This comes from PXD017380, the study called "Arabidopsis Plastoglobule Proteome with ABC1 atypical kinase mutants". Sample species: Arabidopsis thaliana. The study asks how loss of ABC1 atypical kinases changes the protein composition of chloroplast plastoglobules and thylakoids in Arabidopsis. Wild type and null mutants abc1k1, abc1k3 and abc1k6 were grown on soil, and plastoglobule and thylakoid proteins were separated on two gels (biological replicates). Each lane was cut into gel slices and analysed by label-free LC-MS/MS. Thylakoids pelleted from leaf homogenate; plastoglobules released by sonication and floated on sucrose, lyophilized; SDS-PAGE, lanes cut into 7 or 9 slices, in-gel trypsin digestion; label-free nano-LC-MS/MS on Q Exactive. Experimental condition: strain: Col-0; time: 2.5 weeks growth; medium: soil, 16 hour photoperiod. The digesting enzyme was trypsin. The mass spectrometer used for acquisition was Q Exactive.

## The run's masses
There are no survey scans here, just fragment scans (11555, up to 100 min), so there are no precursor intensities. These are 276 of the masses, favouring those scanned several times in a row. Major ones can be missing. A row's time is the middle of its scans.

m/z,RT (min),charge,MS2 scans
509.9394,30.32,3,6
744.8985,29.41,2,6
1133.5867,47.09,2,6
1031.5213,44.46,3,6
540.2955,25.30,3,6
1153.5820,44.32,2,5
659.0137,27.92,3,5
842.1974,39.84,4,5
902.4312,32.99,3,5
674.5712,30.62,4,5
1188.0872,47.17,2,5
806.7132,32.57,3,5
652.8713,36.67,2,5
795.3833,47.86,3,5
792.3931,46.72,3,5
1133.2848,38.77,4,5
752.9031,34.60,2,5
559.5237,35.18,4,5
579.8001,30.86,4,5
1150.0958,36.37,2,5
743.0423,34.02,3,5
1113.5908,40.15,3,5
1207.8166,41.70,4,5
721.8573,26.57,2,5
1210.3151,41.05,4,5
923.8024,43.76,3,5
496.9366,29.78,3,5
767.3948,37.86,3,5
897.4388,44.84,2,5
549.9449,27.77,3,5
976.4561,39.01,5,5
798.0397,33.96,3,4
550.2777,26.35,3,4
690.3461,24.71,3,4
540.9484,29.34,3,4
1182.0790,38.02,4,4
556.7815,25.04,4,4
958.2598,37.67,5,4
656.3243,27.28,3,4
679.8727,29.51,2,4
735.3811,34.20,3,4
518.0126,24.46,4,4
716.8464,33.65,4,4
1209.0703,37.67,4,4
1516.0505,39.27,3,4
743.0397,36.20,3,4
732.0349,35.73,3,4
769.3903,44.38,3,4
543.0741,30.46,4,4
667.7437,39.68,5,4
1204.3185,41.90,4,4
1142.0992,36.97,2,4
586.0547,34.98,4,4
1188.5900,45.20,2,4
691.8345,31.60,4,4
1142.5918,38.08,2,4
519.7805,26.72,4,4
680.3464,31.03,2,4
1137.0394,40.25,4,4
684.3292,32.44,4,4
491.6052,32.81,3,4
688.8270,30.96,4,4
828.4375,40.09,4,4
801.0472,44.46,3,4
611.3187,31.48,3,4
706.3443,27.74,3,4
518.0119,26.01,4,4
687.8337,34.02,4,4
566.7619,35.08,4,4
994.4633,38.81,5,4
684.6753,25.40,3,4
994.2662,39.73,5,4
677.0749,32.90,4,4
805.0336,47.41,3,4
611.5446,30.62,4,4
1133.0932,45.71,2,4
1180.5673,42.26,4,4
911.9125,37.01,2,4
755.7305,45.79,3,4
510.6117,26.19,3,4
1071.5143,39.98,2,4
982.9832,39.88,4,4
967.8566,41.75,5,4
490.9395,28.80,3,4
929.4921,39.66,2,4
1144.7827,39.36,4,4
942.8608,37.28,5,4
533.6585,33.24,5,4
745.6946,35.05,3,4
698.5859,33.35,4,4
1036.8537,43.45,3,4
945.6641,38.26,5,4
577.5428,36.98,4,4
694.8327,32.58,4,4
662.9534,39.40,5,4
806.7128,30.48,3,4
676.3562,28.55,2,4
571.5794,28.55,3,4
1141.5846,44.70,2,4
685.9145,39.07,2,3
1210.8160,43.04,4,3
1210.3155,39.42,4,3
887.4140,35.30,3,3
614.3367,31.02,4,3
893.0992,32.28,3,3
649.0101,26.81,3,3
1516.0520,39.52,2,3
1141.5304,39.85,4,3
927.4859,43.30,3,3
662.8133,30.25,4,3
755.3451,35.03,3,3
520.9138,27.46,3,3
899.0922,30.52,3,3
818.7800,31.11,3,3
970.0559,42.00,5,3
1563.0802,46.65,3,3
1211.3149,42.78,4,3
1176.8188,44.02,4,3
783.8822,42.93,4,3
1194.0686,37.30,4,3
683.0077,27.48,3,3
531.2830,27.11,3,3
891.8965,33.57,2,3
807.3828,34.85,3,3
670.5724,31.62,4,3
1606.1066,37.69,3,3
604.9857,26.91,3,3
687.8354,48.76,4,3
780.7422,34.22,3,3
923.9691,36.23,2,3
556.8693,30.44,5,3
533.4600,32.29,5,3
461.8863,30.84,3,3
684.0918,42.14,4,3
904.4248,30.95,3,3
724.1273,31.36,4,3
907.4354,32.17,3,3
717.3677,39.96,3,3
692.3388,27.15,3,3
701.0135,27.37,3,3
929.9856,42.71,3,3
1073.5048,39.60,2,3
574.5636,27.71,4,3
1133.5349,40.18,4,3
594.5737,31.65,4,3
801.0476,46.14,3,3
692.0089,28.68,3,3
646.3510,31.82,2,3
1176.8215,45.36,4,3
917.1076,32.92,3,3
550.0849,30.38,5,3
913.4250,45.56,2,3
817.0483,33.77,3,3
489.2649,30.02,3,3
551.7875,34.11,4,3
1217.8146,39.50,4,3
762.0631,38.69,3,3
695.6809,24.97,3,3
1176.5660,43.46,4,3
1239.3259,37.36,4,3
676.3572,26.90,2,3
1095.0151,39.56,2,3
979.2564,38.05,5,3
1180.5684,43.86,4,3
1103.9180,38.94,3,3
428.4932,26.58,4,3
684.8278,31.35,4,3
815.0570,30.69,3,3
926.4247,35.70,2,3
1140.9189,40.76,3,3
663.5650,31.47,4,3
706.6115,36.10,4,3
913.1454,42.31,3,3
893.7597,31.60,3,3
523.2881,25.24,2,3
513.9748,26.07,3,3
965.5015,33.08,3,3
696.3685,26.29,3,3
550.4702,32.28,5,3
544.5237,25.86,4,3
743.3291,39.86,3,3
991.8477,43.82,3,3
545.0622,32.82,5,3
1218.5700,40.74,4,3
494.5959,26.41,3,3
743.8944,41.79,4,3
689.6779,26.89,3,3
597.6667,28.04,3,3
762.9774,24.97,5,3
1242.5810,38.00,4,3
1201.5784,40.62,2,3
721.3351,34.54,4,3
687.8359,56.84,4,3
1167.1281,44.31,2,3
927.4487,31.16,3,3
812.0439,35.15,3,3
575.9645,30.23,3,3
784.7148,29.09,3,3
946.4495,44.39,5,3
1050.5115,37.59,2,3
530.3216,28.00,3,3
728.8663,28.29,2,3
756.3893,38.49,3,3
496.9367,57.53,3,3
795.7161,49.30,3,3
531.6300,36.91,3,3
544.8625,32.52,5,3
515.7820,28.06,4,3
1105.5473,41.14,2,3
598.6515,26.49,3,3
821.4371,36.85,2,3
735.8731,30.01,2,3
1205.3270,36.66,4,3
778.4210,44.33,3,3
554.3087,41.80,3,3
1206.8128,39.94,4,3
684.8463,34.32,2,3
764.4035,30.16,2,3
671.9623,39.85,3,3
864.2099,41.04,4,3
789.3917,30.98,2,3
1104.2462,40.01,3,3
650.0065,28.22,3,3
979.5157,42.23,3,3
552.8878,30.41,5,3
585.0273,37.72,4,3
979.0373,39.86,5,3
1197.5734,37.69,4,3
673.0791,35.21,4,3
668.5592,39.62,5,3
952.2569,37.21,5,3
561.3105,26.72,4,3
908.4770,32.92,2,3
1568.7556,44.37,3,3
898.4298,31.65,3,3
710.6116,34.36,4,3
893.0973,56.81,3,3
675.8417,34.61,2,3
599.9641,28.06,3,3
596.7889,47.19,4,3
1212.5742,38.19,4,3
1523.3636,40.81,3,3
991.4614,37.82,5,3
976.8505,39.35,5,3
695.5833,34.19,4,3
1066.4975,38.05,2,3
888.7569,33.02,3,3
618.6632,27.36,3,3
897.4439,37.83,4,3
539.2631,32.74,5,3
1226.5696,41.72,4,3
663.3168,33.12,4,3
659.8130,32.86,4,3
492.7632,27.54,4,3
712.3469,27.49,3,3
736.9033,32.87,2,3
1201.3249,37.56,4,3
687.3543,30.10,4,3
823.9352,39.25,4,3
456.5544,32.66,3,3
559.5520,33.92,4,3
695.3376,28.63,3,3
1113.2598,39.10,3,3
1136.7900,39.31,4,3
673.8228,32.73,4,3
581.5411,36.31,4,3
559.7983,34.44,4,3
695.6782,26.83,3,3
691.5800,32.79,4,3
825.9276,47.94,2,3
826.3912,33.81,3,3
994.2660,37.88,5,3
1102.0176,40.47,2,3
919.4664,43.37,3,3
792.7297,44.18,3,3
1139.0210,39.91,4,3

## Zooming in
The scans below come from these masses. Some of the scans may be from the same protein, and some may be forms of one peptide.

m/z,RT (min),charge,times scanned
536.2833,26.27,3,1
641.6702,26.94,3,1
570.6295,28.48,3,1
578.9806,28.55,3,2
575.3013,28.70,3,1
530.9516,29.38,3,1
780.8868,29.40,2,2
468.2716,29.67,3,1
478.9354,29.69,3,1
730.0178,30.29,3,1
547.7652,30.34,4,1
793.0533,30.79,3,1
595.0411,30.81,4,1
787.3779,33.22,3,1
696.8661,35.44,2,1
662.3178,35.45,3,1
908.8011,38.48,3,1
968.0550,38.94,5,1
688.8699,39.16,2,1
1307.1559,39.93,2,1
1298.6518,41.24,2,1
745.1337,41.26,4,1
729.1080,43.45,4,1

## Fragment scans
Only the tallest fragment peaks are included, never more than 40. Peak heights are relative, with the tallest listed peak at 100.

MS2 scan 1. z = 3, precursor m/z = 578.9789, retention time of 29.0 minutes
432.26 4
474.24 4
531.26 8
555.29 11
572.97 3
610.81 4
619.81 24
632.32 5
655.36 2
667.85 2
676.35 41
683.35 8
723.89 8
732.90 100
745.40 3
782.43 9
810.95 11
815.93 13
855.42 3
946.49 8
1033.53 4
Fragment matches: 432.26 y3 +KER | 555.29 y9^2 | 619.81 y10^2 +E | 676.35 y11^2 +L | 732.90 y12^2 +L | 782.43 y13^2 +V | 810.95 y14^2 +G | 610.81 y10-18^2 | 667.85 y11-17^2 | 723.89 y12-18^2
Candidate peptides: {"NGVLLESFATRDKER": "very high"}
Protein: Thioredoxin-like 4, chloroplastic (At1g07700, Q9C5C5)

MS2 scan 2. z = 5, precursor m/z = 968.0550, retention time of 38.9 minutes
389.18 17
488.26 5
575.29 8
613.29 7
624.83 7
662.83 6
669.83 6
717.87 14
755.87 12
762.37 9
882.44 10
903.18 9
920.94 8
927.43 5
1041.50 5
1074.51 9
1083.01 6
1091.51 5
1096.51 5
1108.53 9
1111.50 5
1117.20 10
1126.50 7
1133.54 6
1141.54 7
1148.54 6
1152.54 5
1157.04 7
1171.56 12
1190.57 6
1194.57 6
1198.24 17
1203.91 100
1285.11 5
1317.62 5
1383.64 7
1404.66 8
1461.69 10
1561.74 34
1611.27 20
Fragment matches: no ion series assigned
Candidate peptides: not identified

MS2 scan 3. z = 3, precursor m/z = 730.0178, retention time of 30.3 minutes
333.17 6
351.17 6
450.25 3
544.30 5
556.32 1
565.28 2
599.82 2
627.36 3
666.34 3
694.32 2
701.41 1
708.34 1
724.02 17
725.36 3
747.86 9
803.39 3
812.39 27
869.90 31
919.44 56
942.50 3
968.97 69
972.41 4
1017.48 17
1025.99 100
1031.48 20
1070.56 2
Fragment matches: 544.30 y9^2 | 666.34 y11^2 +DE | 747.86 y12^2 +Y | 812.39 y13^2 +E | 869.90 y14^2 +D | 919.44 y15^2 +V | 968.97 y16^2 +V | 1025.99 y17^2 +N | 351.17 b3 +HNV | 450.25 b4 +V | 565.28 b5 +D | 694.32 b6 +E | 972.41 b8 +YD | 556.32 y4-17 | 627.36 y5-17 | 942.50 y8-17 | 1070.56 y9-17 | 599.82 y10-18^2 | 803.39 y13-18^2 | 1017.48 y17-17^2 | 333.17 b3-18 | 724.02 p-18^3
Candidate peptides: {"HNVVDEYDEQSEVAERLR": "very high"}
Protein: Thioredoxin-like 4, chloroplastic (At1g07700, Q9C5C5)

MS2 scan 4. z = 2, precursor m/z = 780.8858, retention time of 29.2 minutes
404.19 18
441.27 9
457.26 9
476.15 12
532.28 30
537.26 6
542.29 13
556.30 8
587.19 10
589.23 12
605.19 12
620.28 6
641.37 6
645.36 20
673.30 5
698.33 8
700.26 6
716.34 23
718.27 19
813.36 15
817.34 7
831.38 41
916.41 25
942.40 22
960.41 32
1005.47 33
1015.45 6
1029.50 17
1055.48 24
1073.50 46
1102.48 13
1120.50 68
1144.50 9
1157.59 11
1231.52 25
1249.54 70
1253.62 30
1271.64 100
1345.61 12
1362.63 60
Fragment matches: 532.28 y5 | 645.36 y6 +L | 1005.47 y9 +C[Propionamide]GE | 1120.50 y10 +D | 1249.54 y11 +E | 1362.63 y12 +I | 441.27 b4 | 556.30 b5 +D | 916.41 b8 +C[Propionamide]GE | 1029.50 b9 +L | 1157.59 b10 +K | 1271.64 b11 +N | 1231.52 y11-18 | 1345.61 y12-17 | 673.30 y12-17^2 | 1253.62 b11-18 | 476.15 internal EDC[Propionamide]G
Candidate peptides: {"VVIEDC[Propionamide]GELKNPSS": "moderate"}
Protein: Peptidyl-prolyl cis-trans isomerase CYP19-3 (CYP19-3, Q38867), if the peptide is right

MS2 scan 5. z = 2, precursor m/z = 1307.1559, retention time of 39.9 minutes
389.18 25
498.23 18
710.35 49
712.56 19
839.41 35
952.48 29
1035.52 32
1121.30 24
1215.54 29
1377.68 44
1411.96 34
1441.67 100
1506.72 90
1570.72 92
Fragment matches: 710.35 y6 | 952.48 y8 +IE | 1441.67 y12 | 1570.72 y13 +E | 1035.52 y9-64 | 1377.68 y12-64 | 1506.72 y13-64
Candidate peptides: {"ILTGLTDSQLENLDM[Oxidation]IEGSEYVR isolated at M+1": "low"}
Protein: Protein AIG2 B (AIG2B, Q9MBH2), if the peptide is right

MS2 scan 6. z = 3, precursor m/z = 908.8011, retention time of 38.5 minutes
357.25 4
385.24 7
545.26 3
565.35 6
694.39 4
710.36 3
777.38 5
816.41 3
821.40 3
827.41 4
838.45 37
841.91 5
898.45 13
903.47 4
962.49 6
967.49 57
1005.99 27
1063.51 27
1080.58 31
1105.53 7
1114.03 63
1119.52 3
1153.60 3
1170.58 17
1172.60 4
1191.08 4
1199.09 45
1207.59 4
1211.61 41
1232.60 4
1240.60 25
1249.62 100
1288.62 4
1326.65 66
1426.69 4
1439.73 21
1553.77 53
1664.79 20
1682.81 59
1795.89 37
Fragment matches: 565.35 y4 | 694.39 y5 +E | 838.45 y7 +GS | 967.49 y8 +E | 1080.58 y9 +I | 1211.61 y10 +M | 1326.65 y11 +D | 1439.73 y12 +L | 1553.77 y13 +N | 777.38 y13^2 | 1682.81 y14 +E | 841.91 y14^2 | 1795.89 y15 +L | 898.45 y15^2 | 962.49 y16^2 +Q | 1005.99 y17^2 +S | 1063.51 y18^2 +D | 1114.03 y19^2 +T | 1170.58 y20^2 +L | 1199.09 y21^2 +G | 1249.62 y22^2 +T | 385.24 b4 | 1664.79 y14-18 | 1105.53 y19-17^2 | 1240.60 y22-18^2 | 1153.60 b11-18 | 357.25 a4
Candidate peptides: {"ILTGLTDSQLENLDMIEGSEYVRK": "very high"}
Protein: Protein AIG2 B (AIG2B, Q9MBH2)

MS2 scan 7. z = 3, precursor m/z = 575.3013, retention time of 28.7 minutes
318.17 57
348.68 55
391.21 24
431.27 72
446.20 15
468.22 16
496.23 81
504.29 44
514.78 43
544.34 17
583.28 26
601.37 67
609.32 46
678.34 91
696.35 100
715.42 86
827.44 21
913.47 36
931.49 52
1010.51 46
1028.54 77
Fragment matches: 318.17 y3 +NGK | 431.27 y4 +I | 544.34 y5 +L | 601.37 y6 +G | 715.42 y7 +N | 931.49 y9 +SE | 1028.54 y10 +P | 514.78 y10^2 | 496.23 b4 | 609.32 b5 +I | 696.35 b6 +S | 348.68 b6^2 | 827.44 y8-17 | 913.47 y9-18 | 1010.51 y10-18 | 678.34 b6-18
Candidate peptides: {"LHAC[Propionamide]ISPSENGLINGK": "moderate"}
Protein: Protein AIG2 B (AIG2B, Q9MBH2), if the peptide is right

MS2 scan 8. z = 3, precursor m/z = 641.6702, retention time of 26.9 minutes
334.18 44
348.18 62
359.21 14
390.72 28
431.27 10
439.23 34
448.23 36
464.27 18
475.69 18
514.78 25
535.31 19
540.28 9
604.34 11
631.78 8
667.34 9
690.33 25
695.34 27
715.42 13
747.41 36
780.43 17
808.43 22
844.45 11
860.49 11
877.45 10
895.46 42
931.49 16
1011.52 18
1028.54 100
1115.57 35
Fragment matches: 431.27 y4 | 844.45 y8 | 931.49 y9 +S | 1028.54 y10 +P | 514.78 y10^2 | 1115.57 y11 +S | 464.27 b4 | 535.31 b5 +A | 695.34 b6 +C[Carbamidomethyl] | 348.18 b6^2 | 808.43 b7 +I | 895.46 b8 +S | 448.23 b8^2 | 540.28 b10^2 +PS | 690.33 b13^2 +ENG | 1011.52 y10-17 | 877.45 b8-18 | 439.23 b8-18^2 | 780.43 a7
Candidate peptides: {"GRLHAC[Carbamidomethyl]ISPSENGLINGK": "very high"}
Protein: Protein AIG2 B (AIG2B, Q9MBH2)

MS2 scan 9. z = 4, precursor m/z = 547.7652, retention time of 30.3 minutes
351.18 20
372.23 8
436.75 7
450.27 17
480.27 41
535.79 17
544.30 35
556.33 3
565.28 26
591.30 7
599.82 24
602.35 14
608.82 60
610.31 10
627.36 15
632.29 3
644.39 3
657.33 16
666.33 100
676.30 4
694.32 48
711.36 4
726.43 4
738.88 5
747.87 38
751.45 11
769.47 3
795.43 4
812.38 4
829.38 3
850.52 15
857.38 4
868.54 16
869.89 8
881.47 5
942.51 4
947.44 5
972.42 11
The same neutral mass as scan 3, in a different charge state and at about the same time. The peaks in common include that scan's b5, b6, b8, y9^2, y11^2, y12^2, y13^2 and y14^2.
Fragment matches: 644.39 y5 | 372.23 y6^2 +V | 436.75 y7^2 +E | 480.27 y8^2 +S | 544.30 y9^2 +Q | 608.82 y10^2 +E | 666.33 y11^2 +D | 747.87 y12^2 +Y | 812.38 y13^2 +E | 869.89 y14^2 +D | 351.18 b3 +HNV | 565.28 b5 +VD | 694.32 b6 +E | 857.38 b7 +Y | 972.42 b8 +D | 556.33 y4-17 | 627.36 y5-17 | 726.43 y6-17 | 942.51 y8-17 | 535.79 y9-17^2 | 599.82 y10-18^2 | 657.33 y11-18^2 | 676.30 b6-18 | 829.38 a7
Candidate peptides: {"HNVVDEYDEQSEVAERLR": "very high"}
Protein: Thioredoxin-like 4, chloroplastic (At1g07700, Q9C5C5)

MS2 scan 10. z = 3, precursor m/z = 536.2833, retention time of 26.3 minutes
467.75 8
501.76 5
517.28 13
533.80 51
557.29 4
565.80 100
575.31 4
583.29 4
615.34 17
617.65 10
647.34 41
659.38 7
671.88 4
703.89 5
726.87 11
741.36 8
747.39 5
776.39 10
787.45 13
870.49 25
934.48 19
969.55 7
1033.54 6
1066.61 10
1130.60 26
Fragment matches: 659.38 y5 | 787.45 y6 +Q | 934.48 y7 +M[Oxidation] | 467.75 y7^2 | 1033.54 y8 +V | 517.28 y8^2 | 1130.60 y9 +P | 565.80 y9^2 | 647.34 y10^2 +Y | 703.89 y11^2 +I | 870.49 y7-64 | 969.55 y8-64 | 1066.61 y9-64 | 533.80 y9-64^2 | 557.29 y9-17^2 | 615.34 y10-64^2 | 671.88 y11-64^2
Candidate peptides: {"AEIYPVM[Oxidation]QNEIRK": "very high"}
Protein: Putative L-ascorbate peroxidase 6 (APX6, Q8GY91)

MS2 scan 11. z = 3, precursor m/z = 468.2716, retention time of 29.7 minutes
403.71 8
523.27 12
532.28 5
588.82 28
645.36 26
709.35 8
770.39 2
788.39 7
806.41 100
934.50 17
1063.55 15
Fragment matches: 523.27 y5 | 709.35 y6 +W | 806.41 y7 +P | 403.71 y7^2 | 934.50 y8 +K | 1063.55 y9 +E | 532.28 y9^2 | 588.82 y10^2 +L | 645.36 y11^2 +L
Candidate peptides: {"ILLEKPWTSTSK": "very high"}
Protein: Putative L-ascorbate peroxidase 6 (APX6, Q8GY91)

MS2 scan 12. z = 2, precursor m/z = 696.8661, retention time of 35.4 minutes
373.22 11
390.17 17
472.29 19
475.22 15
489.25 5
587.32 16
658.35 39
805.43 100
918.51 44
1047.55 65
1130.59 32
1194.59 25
Fragment matches: 373.22 y3 +TPR | 472.29 y4 +V | 587.32 y5 +D | 658.35 y6 +A | 805.43 y7 +F | 918.51 y8 +L | 1047.55 y9 +E | 1194.59 y10 +M[Oxidation] | 1130.59 y10-64 | 390.17 internal M[Oxidation]EL
Candidate peptides: {"VVM[Oxidation]ELFADVTPR": "very high"}
Protein: Peptidyl-prolyl cis-trans isomerase CYP19-3 (CYP19-3, Q38867)

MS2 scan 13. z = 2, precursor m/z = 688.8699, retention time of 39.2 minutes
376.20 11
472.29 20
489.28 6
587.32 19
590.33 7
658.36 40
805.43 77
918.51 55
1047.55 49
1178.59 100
Relative to scan 12, the neutral mass is about 15.99 Da lighter. Recurring here: that scan's y4, y5, y6, y7, y8 and y9. Moved by the same mass: scan 12's y10 to 1178.59.
Fragment matches: 472.29 y4 | 587.32 y5 +D | 658.36 y6 +A | 805.43 y7 +F | 918.51 y8 +L | 1047.55 y9 +E | 1178.59 y10 +M
Candidate peptides: {"VVMELFADVTPR": "very high"}
Protein: Peptidyl-prolyl cis-trans isomerase CYP19-3 (CYP19-3, Q38867)

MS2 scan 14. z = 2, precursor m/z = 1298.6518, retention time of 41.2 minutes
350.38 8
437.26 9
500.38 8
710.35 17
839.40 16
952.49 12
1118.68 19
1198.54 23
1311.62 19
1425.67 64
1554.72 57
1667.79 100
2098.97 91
Relative to scan 6, this peptide measures about 128.09 Da lighter. Moved by the same mass: scan 6's y7 to 710.35 (y6 here), y8 to 839.40 (y7 here), y9 to 952.49 (y8 here), y11 to 1198.54 (y10 here), y12 to 1311.62 (y11 here).
Fragment matches: 710.35 y6 | 839.40 y7 +E | 952.49 y8 +I | 1198.54 y10 +DM | 1311.62 y11 +L | 1425.67 y12 +N | 1554.72 y13 +E | 1667.79 y14 +L | 2098.97 y18
Candidate peptides: {"ILTGLTDSQLENLDMIEGSEYVR": "high"}
Protein: Protein AIG2 B (AIG2B, Q9MBH2)

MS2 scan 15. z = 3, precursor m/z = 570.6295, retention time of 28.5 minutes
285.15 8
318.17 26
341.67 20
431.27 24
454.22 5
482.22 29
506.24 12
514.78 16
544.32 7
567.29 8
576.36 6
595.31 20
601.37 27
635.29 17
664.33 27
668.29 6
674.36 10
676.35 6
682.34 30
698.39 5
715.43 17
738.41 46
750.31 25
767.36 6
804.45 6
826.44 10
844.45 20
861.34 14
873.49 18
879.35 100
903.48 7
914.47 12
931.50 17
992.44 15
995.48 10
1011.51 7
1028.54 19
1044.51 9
Relative to scan 8, the neutral mass is about 213.12 Da lighter. Recurring here: scan 8's y4, y8, y9, y10 and y10^2. Shifted by that mass, divided by the ion's charge: that scan's b6 to 482.22 (b4 here), b7 to 595.31 (b5 here), b8 to 682.34 (b6 here), b8^2 to 341.67 (b6^2 here).
Fragment matches: 318.17 y3 +NGK | 431.27 y4 +I | 601.37 y6 +GL | 715.43 y7 +N | 844.45 y8 +E | 931.50 y9 +S | 1028.54 y10 +P | 514.78 y10^2 | 482.22 b4 | 595.31 b5 +I | 682.34 b6 +S | 341.67 b6^2 | 995.48 b9 +PSE | 698.39 y7-17 | 826.44 y8-18 | 914.47 y9-17 | 1011.51 y10-17 | 664.33 b6-18
Candidate peptides: {"LHAC[Carbamidomethyl]ISPSENGLINGK": "very high"}
Protein: Protein AIG2 B (AIG2B, Q9MBH2)

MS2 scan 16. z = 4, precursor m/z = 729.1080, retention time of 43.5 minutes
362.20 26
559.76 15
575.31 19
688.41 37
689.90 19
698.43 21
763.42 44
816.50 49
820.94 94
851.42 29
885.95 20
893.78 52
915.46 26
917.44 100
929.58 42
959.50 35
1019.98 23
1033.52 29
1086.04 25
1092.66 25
Fragment matches: 362.20 y4 | 575.31 y6 +VN | 688.41 y7 +L | 816.50 y8 +K | 929.58 y9 +I | 1092.66 y10 +Y | 689.90 y13^2 +TNA | 763.42 y14^2 +F | 820.94 y15^2 +D | 893.78 y23^3 | 917.44 y24^3 +A | 851.42 b21^3
Candidate peptides: {"YAEDQDKFFEDFTNAYIKLVNSGAK": "high"}
Protein: Putative L-ascorbate peroxidase 6 (APX6, Q8GY91)

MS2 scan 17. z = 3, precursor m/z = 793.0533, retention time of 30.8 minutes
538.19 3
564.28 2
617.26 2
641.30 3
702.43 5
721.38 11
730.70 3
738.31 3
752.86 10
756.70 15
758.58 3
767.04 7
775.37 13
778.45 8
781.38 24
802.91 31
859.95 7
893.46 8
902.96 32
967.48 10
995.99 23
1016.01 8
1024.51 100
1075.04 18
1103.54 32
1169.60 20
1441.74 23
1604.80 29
Fragment matches: 778.45 y6 | 1169.60 y9 +FED | 1441.74 y12 +GSK | 721.38 y12^2 | 1604.80 y13 +Y | 802.91 y13^2 | 902.96 y15^2 +SI | 967.48 y16^2 +E | 995.99 y17^2 +G | 1024.51 y18^2 +G | 1075.04 y19^2 +T | 1103.54 y20^2 +G
Candidate peptides: {"GNGTGGESIYGSKFEDENFKLK": "very high"}
Protein: Peptidyl-prolyl cis-trans isomerase CYP19-3 (CYP19-3, Q38867)

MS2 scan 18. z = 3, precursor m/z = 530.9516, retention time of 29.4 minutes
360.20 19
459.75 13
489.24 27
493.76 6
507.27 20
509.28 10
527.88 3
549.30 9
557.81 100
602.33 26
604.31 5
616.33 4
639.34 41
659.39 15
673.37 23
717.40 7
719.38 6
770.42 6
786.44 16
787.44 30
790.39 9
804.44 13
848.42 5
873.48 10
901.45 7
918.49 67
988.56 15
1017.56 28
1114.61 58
Relative to scan 10, the neutral mass is about 16.00 Da lighter. The peaks in common include that scan's y5 and y6. Shifted by that mass, divided by the ion's charge: that scan's y7 to 918.49, y7^2 to 459.75, y8 to 1017.56, y8^2 to 509.28, y9 to 1114.61.
Fragment matches: 659.39 y5 | 787.44 y6 +Q | 918.49 y7 +M | 459.75 y7^2 | 1017.56 y8 +V | 509.28 y8^2 | 1114.61 y9 +P | 557.81 y9^2 | 639.34 y10^2 +Y | 507.27 y12^3 +EI | 673.37 b6 | 770.42 y6-17 | 901.45 y7-17 | 549.30 y9-17^2 | 360.20 internal YPV
Candidate peptides: {"AEIYPVMQNEIRK": "very high"}
Protein: Putative L-ascorbate peroxidase 6 (APX6, Q8GY91)

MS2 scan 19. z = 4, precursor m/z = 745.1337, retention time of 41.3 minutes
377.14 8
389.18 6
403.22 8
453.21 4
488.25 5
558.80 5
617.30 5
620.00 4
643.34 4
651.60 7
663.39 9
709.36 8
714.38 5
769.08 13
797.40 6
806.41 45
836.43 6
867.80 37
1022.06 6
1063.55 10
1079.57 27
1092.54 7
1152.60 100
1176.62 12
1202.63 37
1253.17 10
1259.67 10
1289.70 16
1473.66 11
Against scan 11, this peptide measures about 1574.71 Da heavier. Shared peaks include scan 11's y6, y7 and y9.
Fragment matches: 709.36 y6 | 806.41 y7 +P | 1063.55 y9 +EK | 1176.62 y10 +L | 1289.70 y11 +L | 1152.60 y19^2 | 867.80 y22^3 +PTV | 377.14 b4
Candidate peptides: {"GFGDPTVFDNAYYKILLEKPWTSTSK": "high"}
Protein: Putative L-ascorbate peroxidase 6 (APX6, Q8GY91)

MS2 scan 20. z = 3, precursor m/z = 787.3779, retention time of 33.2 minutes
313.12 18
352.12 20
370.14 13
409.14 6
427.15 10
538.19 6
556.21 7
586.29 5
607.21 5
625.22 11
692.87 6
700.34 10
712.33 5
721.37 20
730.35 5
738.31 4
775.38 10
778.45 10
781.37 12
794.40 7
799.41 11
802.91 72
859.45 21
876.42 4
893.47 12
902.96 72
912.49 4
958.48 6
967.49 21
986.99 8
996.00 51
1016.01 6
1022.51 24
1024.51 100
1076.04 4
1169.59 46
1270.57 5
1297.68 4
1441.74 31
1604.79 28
Against scan 17, this peptide measures about 17.03 Da lighter. Recurring here: scan 17's y12, y12^2, y13, y13^2, y15^2, y16^2, y17^2 and y18^2.
Fragment matches: 778.45 y6 | 893.47 y7 +D | 1022.51 y8 +E | 1169.59 y9 +F | 1297.68 y10 +K | 692.87 y11^2 +S | 1441.74 y12 +G | 721.37 y12^2 | 1604.79 y13 +Y | 802.91 y13^2 | 859.45 y14^2 +I | 902.96 y15^2 +S | 967.49 y16^2 +E | 996.00 y17^2 +G | 1024.51 y18^2 +G | 313.12 b4 | 370.14 b5 +G | 427.15 b6 +G | 556.21 b7 +E | 794.40 y13-17^2 | 958.48 y16-18^2 | 986.99 y17-18^2 | 352.12 b5-18 | 409.14 b6-18 | 538.19 b7-18 | 625.22 b8-18 | 738.31 b9-18 | 781.37 p-18^3
Candidate peptides: {"GN[Ammonia-loss]GTGGESIYGSKFEDENFKLK": "moderate"}
Protein: Peptidyl-prolyl cis-trans isomerase CYP19-3 (CYP19-3, Q38867), if the peptide is right

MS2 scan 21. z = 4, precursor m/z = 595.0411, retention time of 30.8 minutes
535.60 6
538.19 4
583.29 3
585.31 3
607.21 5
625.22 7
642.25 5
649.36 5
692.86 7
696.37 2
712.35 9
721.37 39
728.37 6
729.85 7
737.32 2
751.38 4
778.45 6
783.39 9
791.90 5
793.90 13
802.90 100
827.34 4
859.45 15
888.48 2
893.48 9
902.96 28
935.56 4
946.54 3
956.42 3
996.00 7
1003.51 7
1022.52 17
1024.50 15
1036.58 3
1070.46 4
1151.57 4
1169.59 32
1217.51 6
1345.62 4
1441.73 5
The same neutral mass as scan 17, at another charge and at about the same time. Recurring here: scan 17's y6, y9, y12, y12^2, y13^2, y15^2, y17^2 and y18^2.
Fragment matches: 778.45 y6 | 893.48 y7 +D | 1022.52 y8 +E | 1169.59 y9 +F | 692.86 y11^2 +SK | 1441.73 y12 +G | 721.37 y12^2 | 802.90 y13^2 +Y | 535.60 y13^3 | 859.45 y14^2 +I | 902.96 y15^2 +S | 996.00 y17^2 +GE | 1024.50 y18^2 +G | 1151.57 y9-18 | 793.90 y13-18^2 | 642.25 b8-18
Candidate peptides: {"GNGTGGESIYGSKFEDENFKLK": "very high"}
Protein: Peptidyl-prolyl cis-trans isomerase CYP19-3 (CYP19-3, Q38867)

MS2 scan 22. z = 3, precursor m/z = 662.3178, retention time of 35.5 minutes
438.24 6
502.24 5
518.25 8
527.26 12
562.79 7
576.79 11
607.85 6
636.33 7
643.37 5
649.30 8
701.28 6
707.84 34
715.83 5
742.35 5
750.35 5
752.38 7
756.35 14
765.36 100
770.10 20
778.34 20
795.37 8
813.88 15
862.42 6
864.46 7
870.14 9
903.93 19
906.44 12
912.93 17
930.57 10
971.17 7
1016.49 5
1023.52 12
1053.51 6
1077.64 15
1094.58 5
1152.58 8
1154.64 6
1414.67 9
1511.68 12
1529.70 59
Fragment matches: 742.35 y13^2 | 502.24 b4 | 649.30 b5 +F | 778.34 b6 +E | 906.44 b7 +K | 1053.51 b8 +F | 527.26 b8^2 | 1152.58 b9 +V | 576.79 b9^2 | 1414.67 b11 +FD | 707.84 b11^2 | 1529.70 b12 +D | 765.36 b12^2 | 813.88 b13^2 +P | 862.42 b14^2 +P | 912.93 b15^2 +T | 438.24 y5-18 | 518.25 b8-18^2 | 1511.68 b12-18 | 756.35 b12-18^2 | 903.93 b15-18^2 | 750.35 a6
Candidate peptides: {"SREEFEKFVFDDPPTAA": "very high"}
Protein: Protein AIG2 B (AIG2B, Q9MBH2)

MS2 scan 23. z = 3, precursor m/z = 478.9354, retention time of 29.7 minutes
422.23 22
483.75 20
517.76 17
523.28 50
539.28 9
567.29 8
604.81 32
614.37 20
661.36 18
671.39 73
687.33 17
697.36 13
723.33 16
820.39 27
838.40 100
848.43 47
Fragment matches: 422.23 y4 | 523.28 y5 +T | 838.40 y7 +PW[Dioxidation] | 483.75 y8^2 +K | 604.81 y10^2 +LE | 661.36 y11^2 +L | 723.33 y6-18 | 820.39 y7-18 | 539.28 y9-18^2
Candidate peptides: {"ILLEKPW[Dioxidation]TSTSK": "low"}
Protein: Putative L-ascorbate peroxidase 6 (APX6, Q8GY91), if the peptide is right

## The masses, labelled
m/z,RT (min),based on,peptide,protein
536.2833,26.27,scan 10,AEIYPVM[Oxidation]QNEIRK,APX6
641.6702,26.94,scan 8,GRLHAC[Carbamidomethyl]ISPSENGLINGK,AIG2B
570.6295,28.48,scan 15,LHAC[Carbamidomethyl]ISPSENGLINGK,AIG2B
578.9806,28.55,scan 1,NGVLLESFATRDKER,At1g07700
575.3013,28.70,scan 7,LHAC[Propionamide]ISPSENGLINGK (uncertain),"AIG2B, if the peptide is right"
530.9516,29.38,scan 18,AEIYPVMQNEIRK,APX6
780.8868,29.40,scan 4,VVIEDC[Propionamide]GELKNPSS (uncertain),"CYP19-3, if the peptide is right"
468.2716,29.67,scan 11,ILLEKPWTSTSK,APX6
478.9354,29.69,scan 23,ILLEKPW[Dioxidation]TSTSK (only a guess),"APX6, if the peptide is right"
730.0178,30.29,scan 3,HNVVDEYDEQSEVAERLR,At1g07700
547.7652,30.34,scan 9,HNVVDEYDEQSEVAERLR,At1g07700
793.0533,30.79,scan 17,GNGTGGESIYGSKFEDENFKLK,CYP19-3
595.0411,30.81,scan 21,GNGTGGESIYGSKFEDENFKLK,CYP19-3
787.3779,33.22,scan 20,GN[Ammonia-loss]GTGGESIYGSKFEDENFKLK (uncertain),"CYP19-3, if the peptide is right"
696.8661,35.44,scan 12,VVM[Oxidation]ELFADVTPR,CYP19-3
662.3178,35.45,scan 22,SREEFEKFVFDDPPTAA,AIG2B
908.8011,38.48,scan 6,ILTGLTDSQLENLDMIEGSEYVRK,AIG2B
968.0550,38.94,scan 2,not assigned,-
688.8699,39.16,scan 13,VVMELFADVTPR,CYP19-3
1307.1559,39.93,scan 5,ILTGLTDSQLENLDM[Oxidation]IEGSEYVR isolated at M+1 (uncertain),"AIG2B, if the peptide is right"
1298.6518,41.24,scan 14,ILTGLTDSQLENLDMIEGSEYVR,AIG2B
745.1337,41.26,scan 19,GFGDPTVFDNAYYKILLEKPWTSTSK,APX6
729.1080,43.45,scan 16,YAEDQDKFFEDFTNAYIKLVNSGAK,APX6

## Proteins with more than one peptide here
- Scans 1, 3 and 9: 2 peptides of Thioredoxin-like 4, chloroplastic (At1g07700, Q9C5C5). These scans cover residues 148-165 and 177-191 of its 204 residues.
- Scans 6, 8, 14, 15 and 22: 5 peptides of Protein AIG2 B (AIG2B, Q9MBH2). These scans cover residues 49-90 and 153-169 of its 169 residues. Scans 5 and 7 may belong here too.
- Scans 10, 11, 16, 18 and 19: 4 peptides of Putative L-ascorbate peroxidase 6 (APX6, Q8GY91). These scans cover residues 95-107, 250-275 and 301-325 of its 329 residues. Scan 23 may belong here too.
- Scans 12, 13, 17 and 21: 2 peptides of Peptidyl-prolyl cis-trans isomerase CYP19-3 (CYP19-3, Q38867). These scans cover residues 20-31 and 77-98 of its 176 residues. Scans 4 and 20 may belong here too.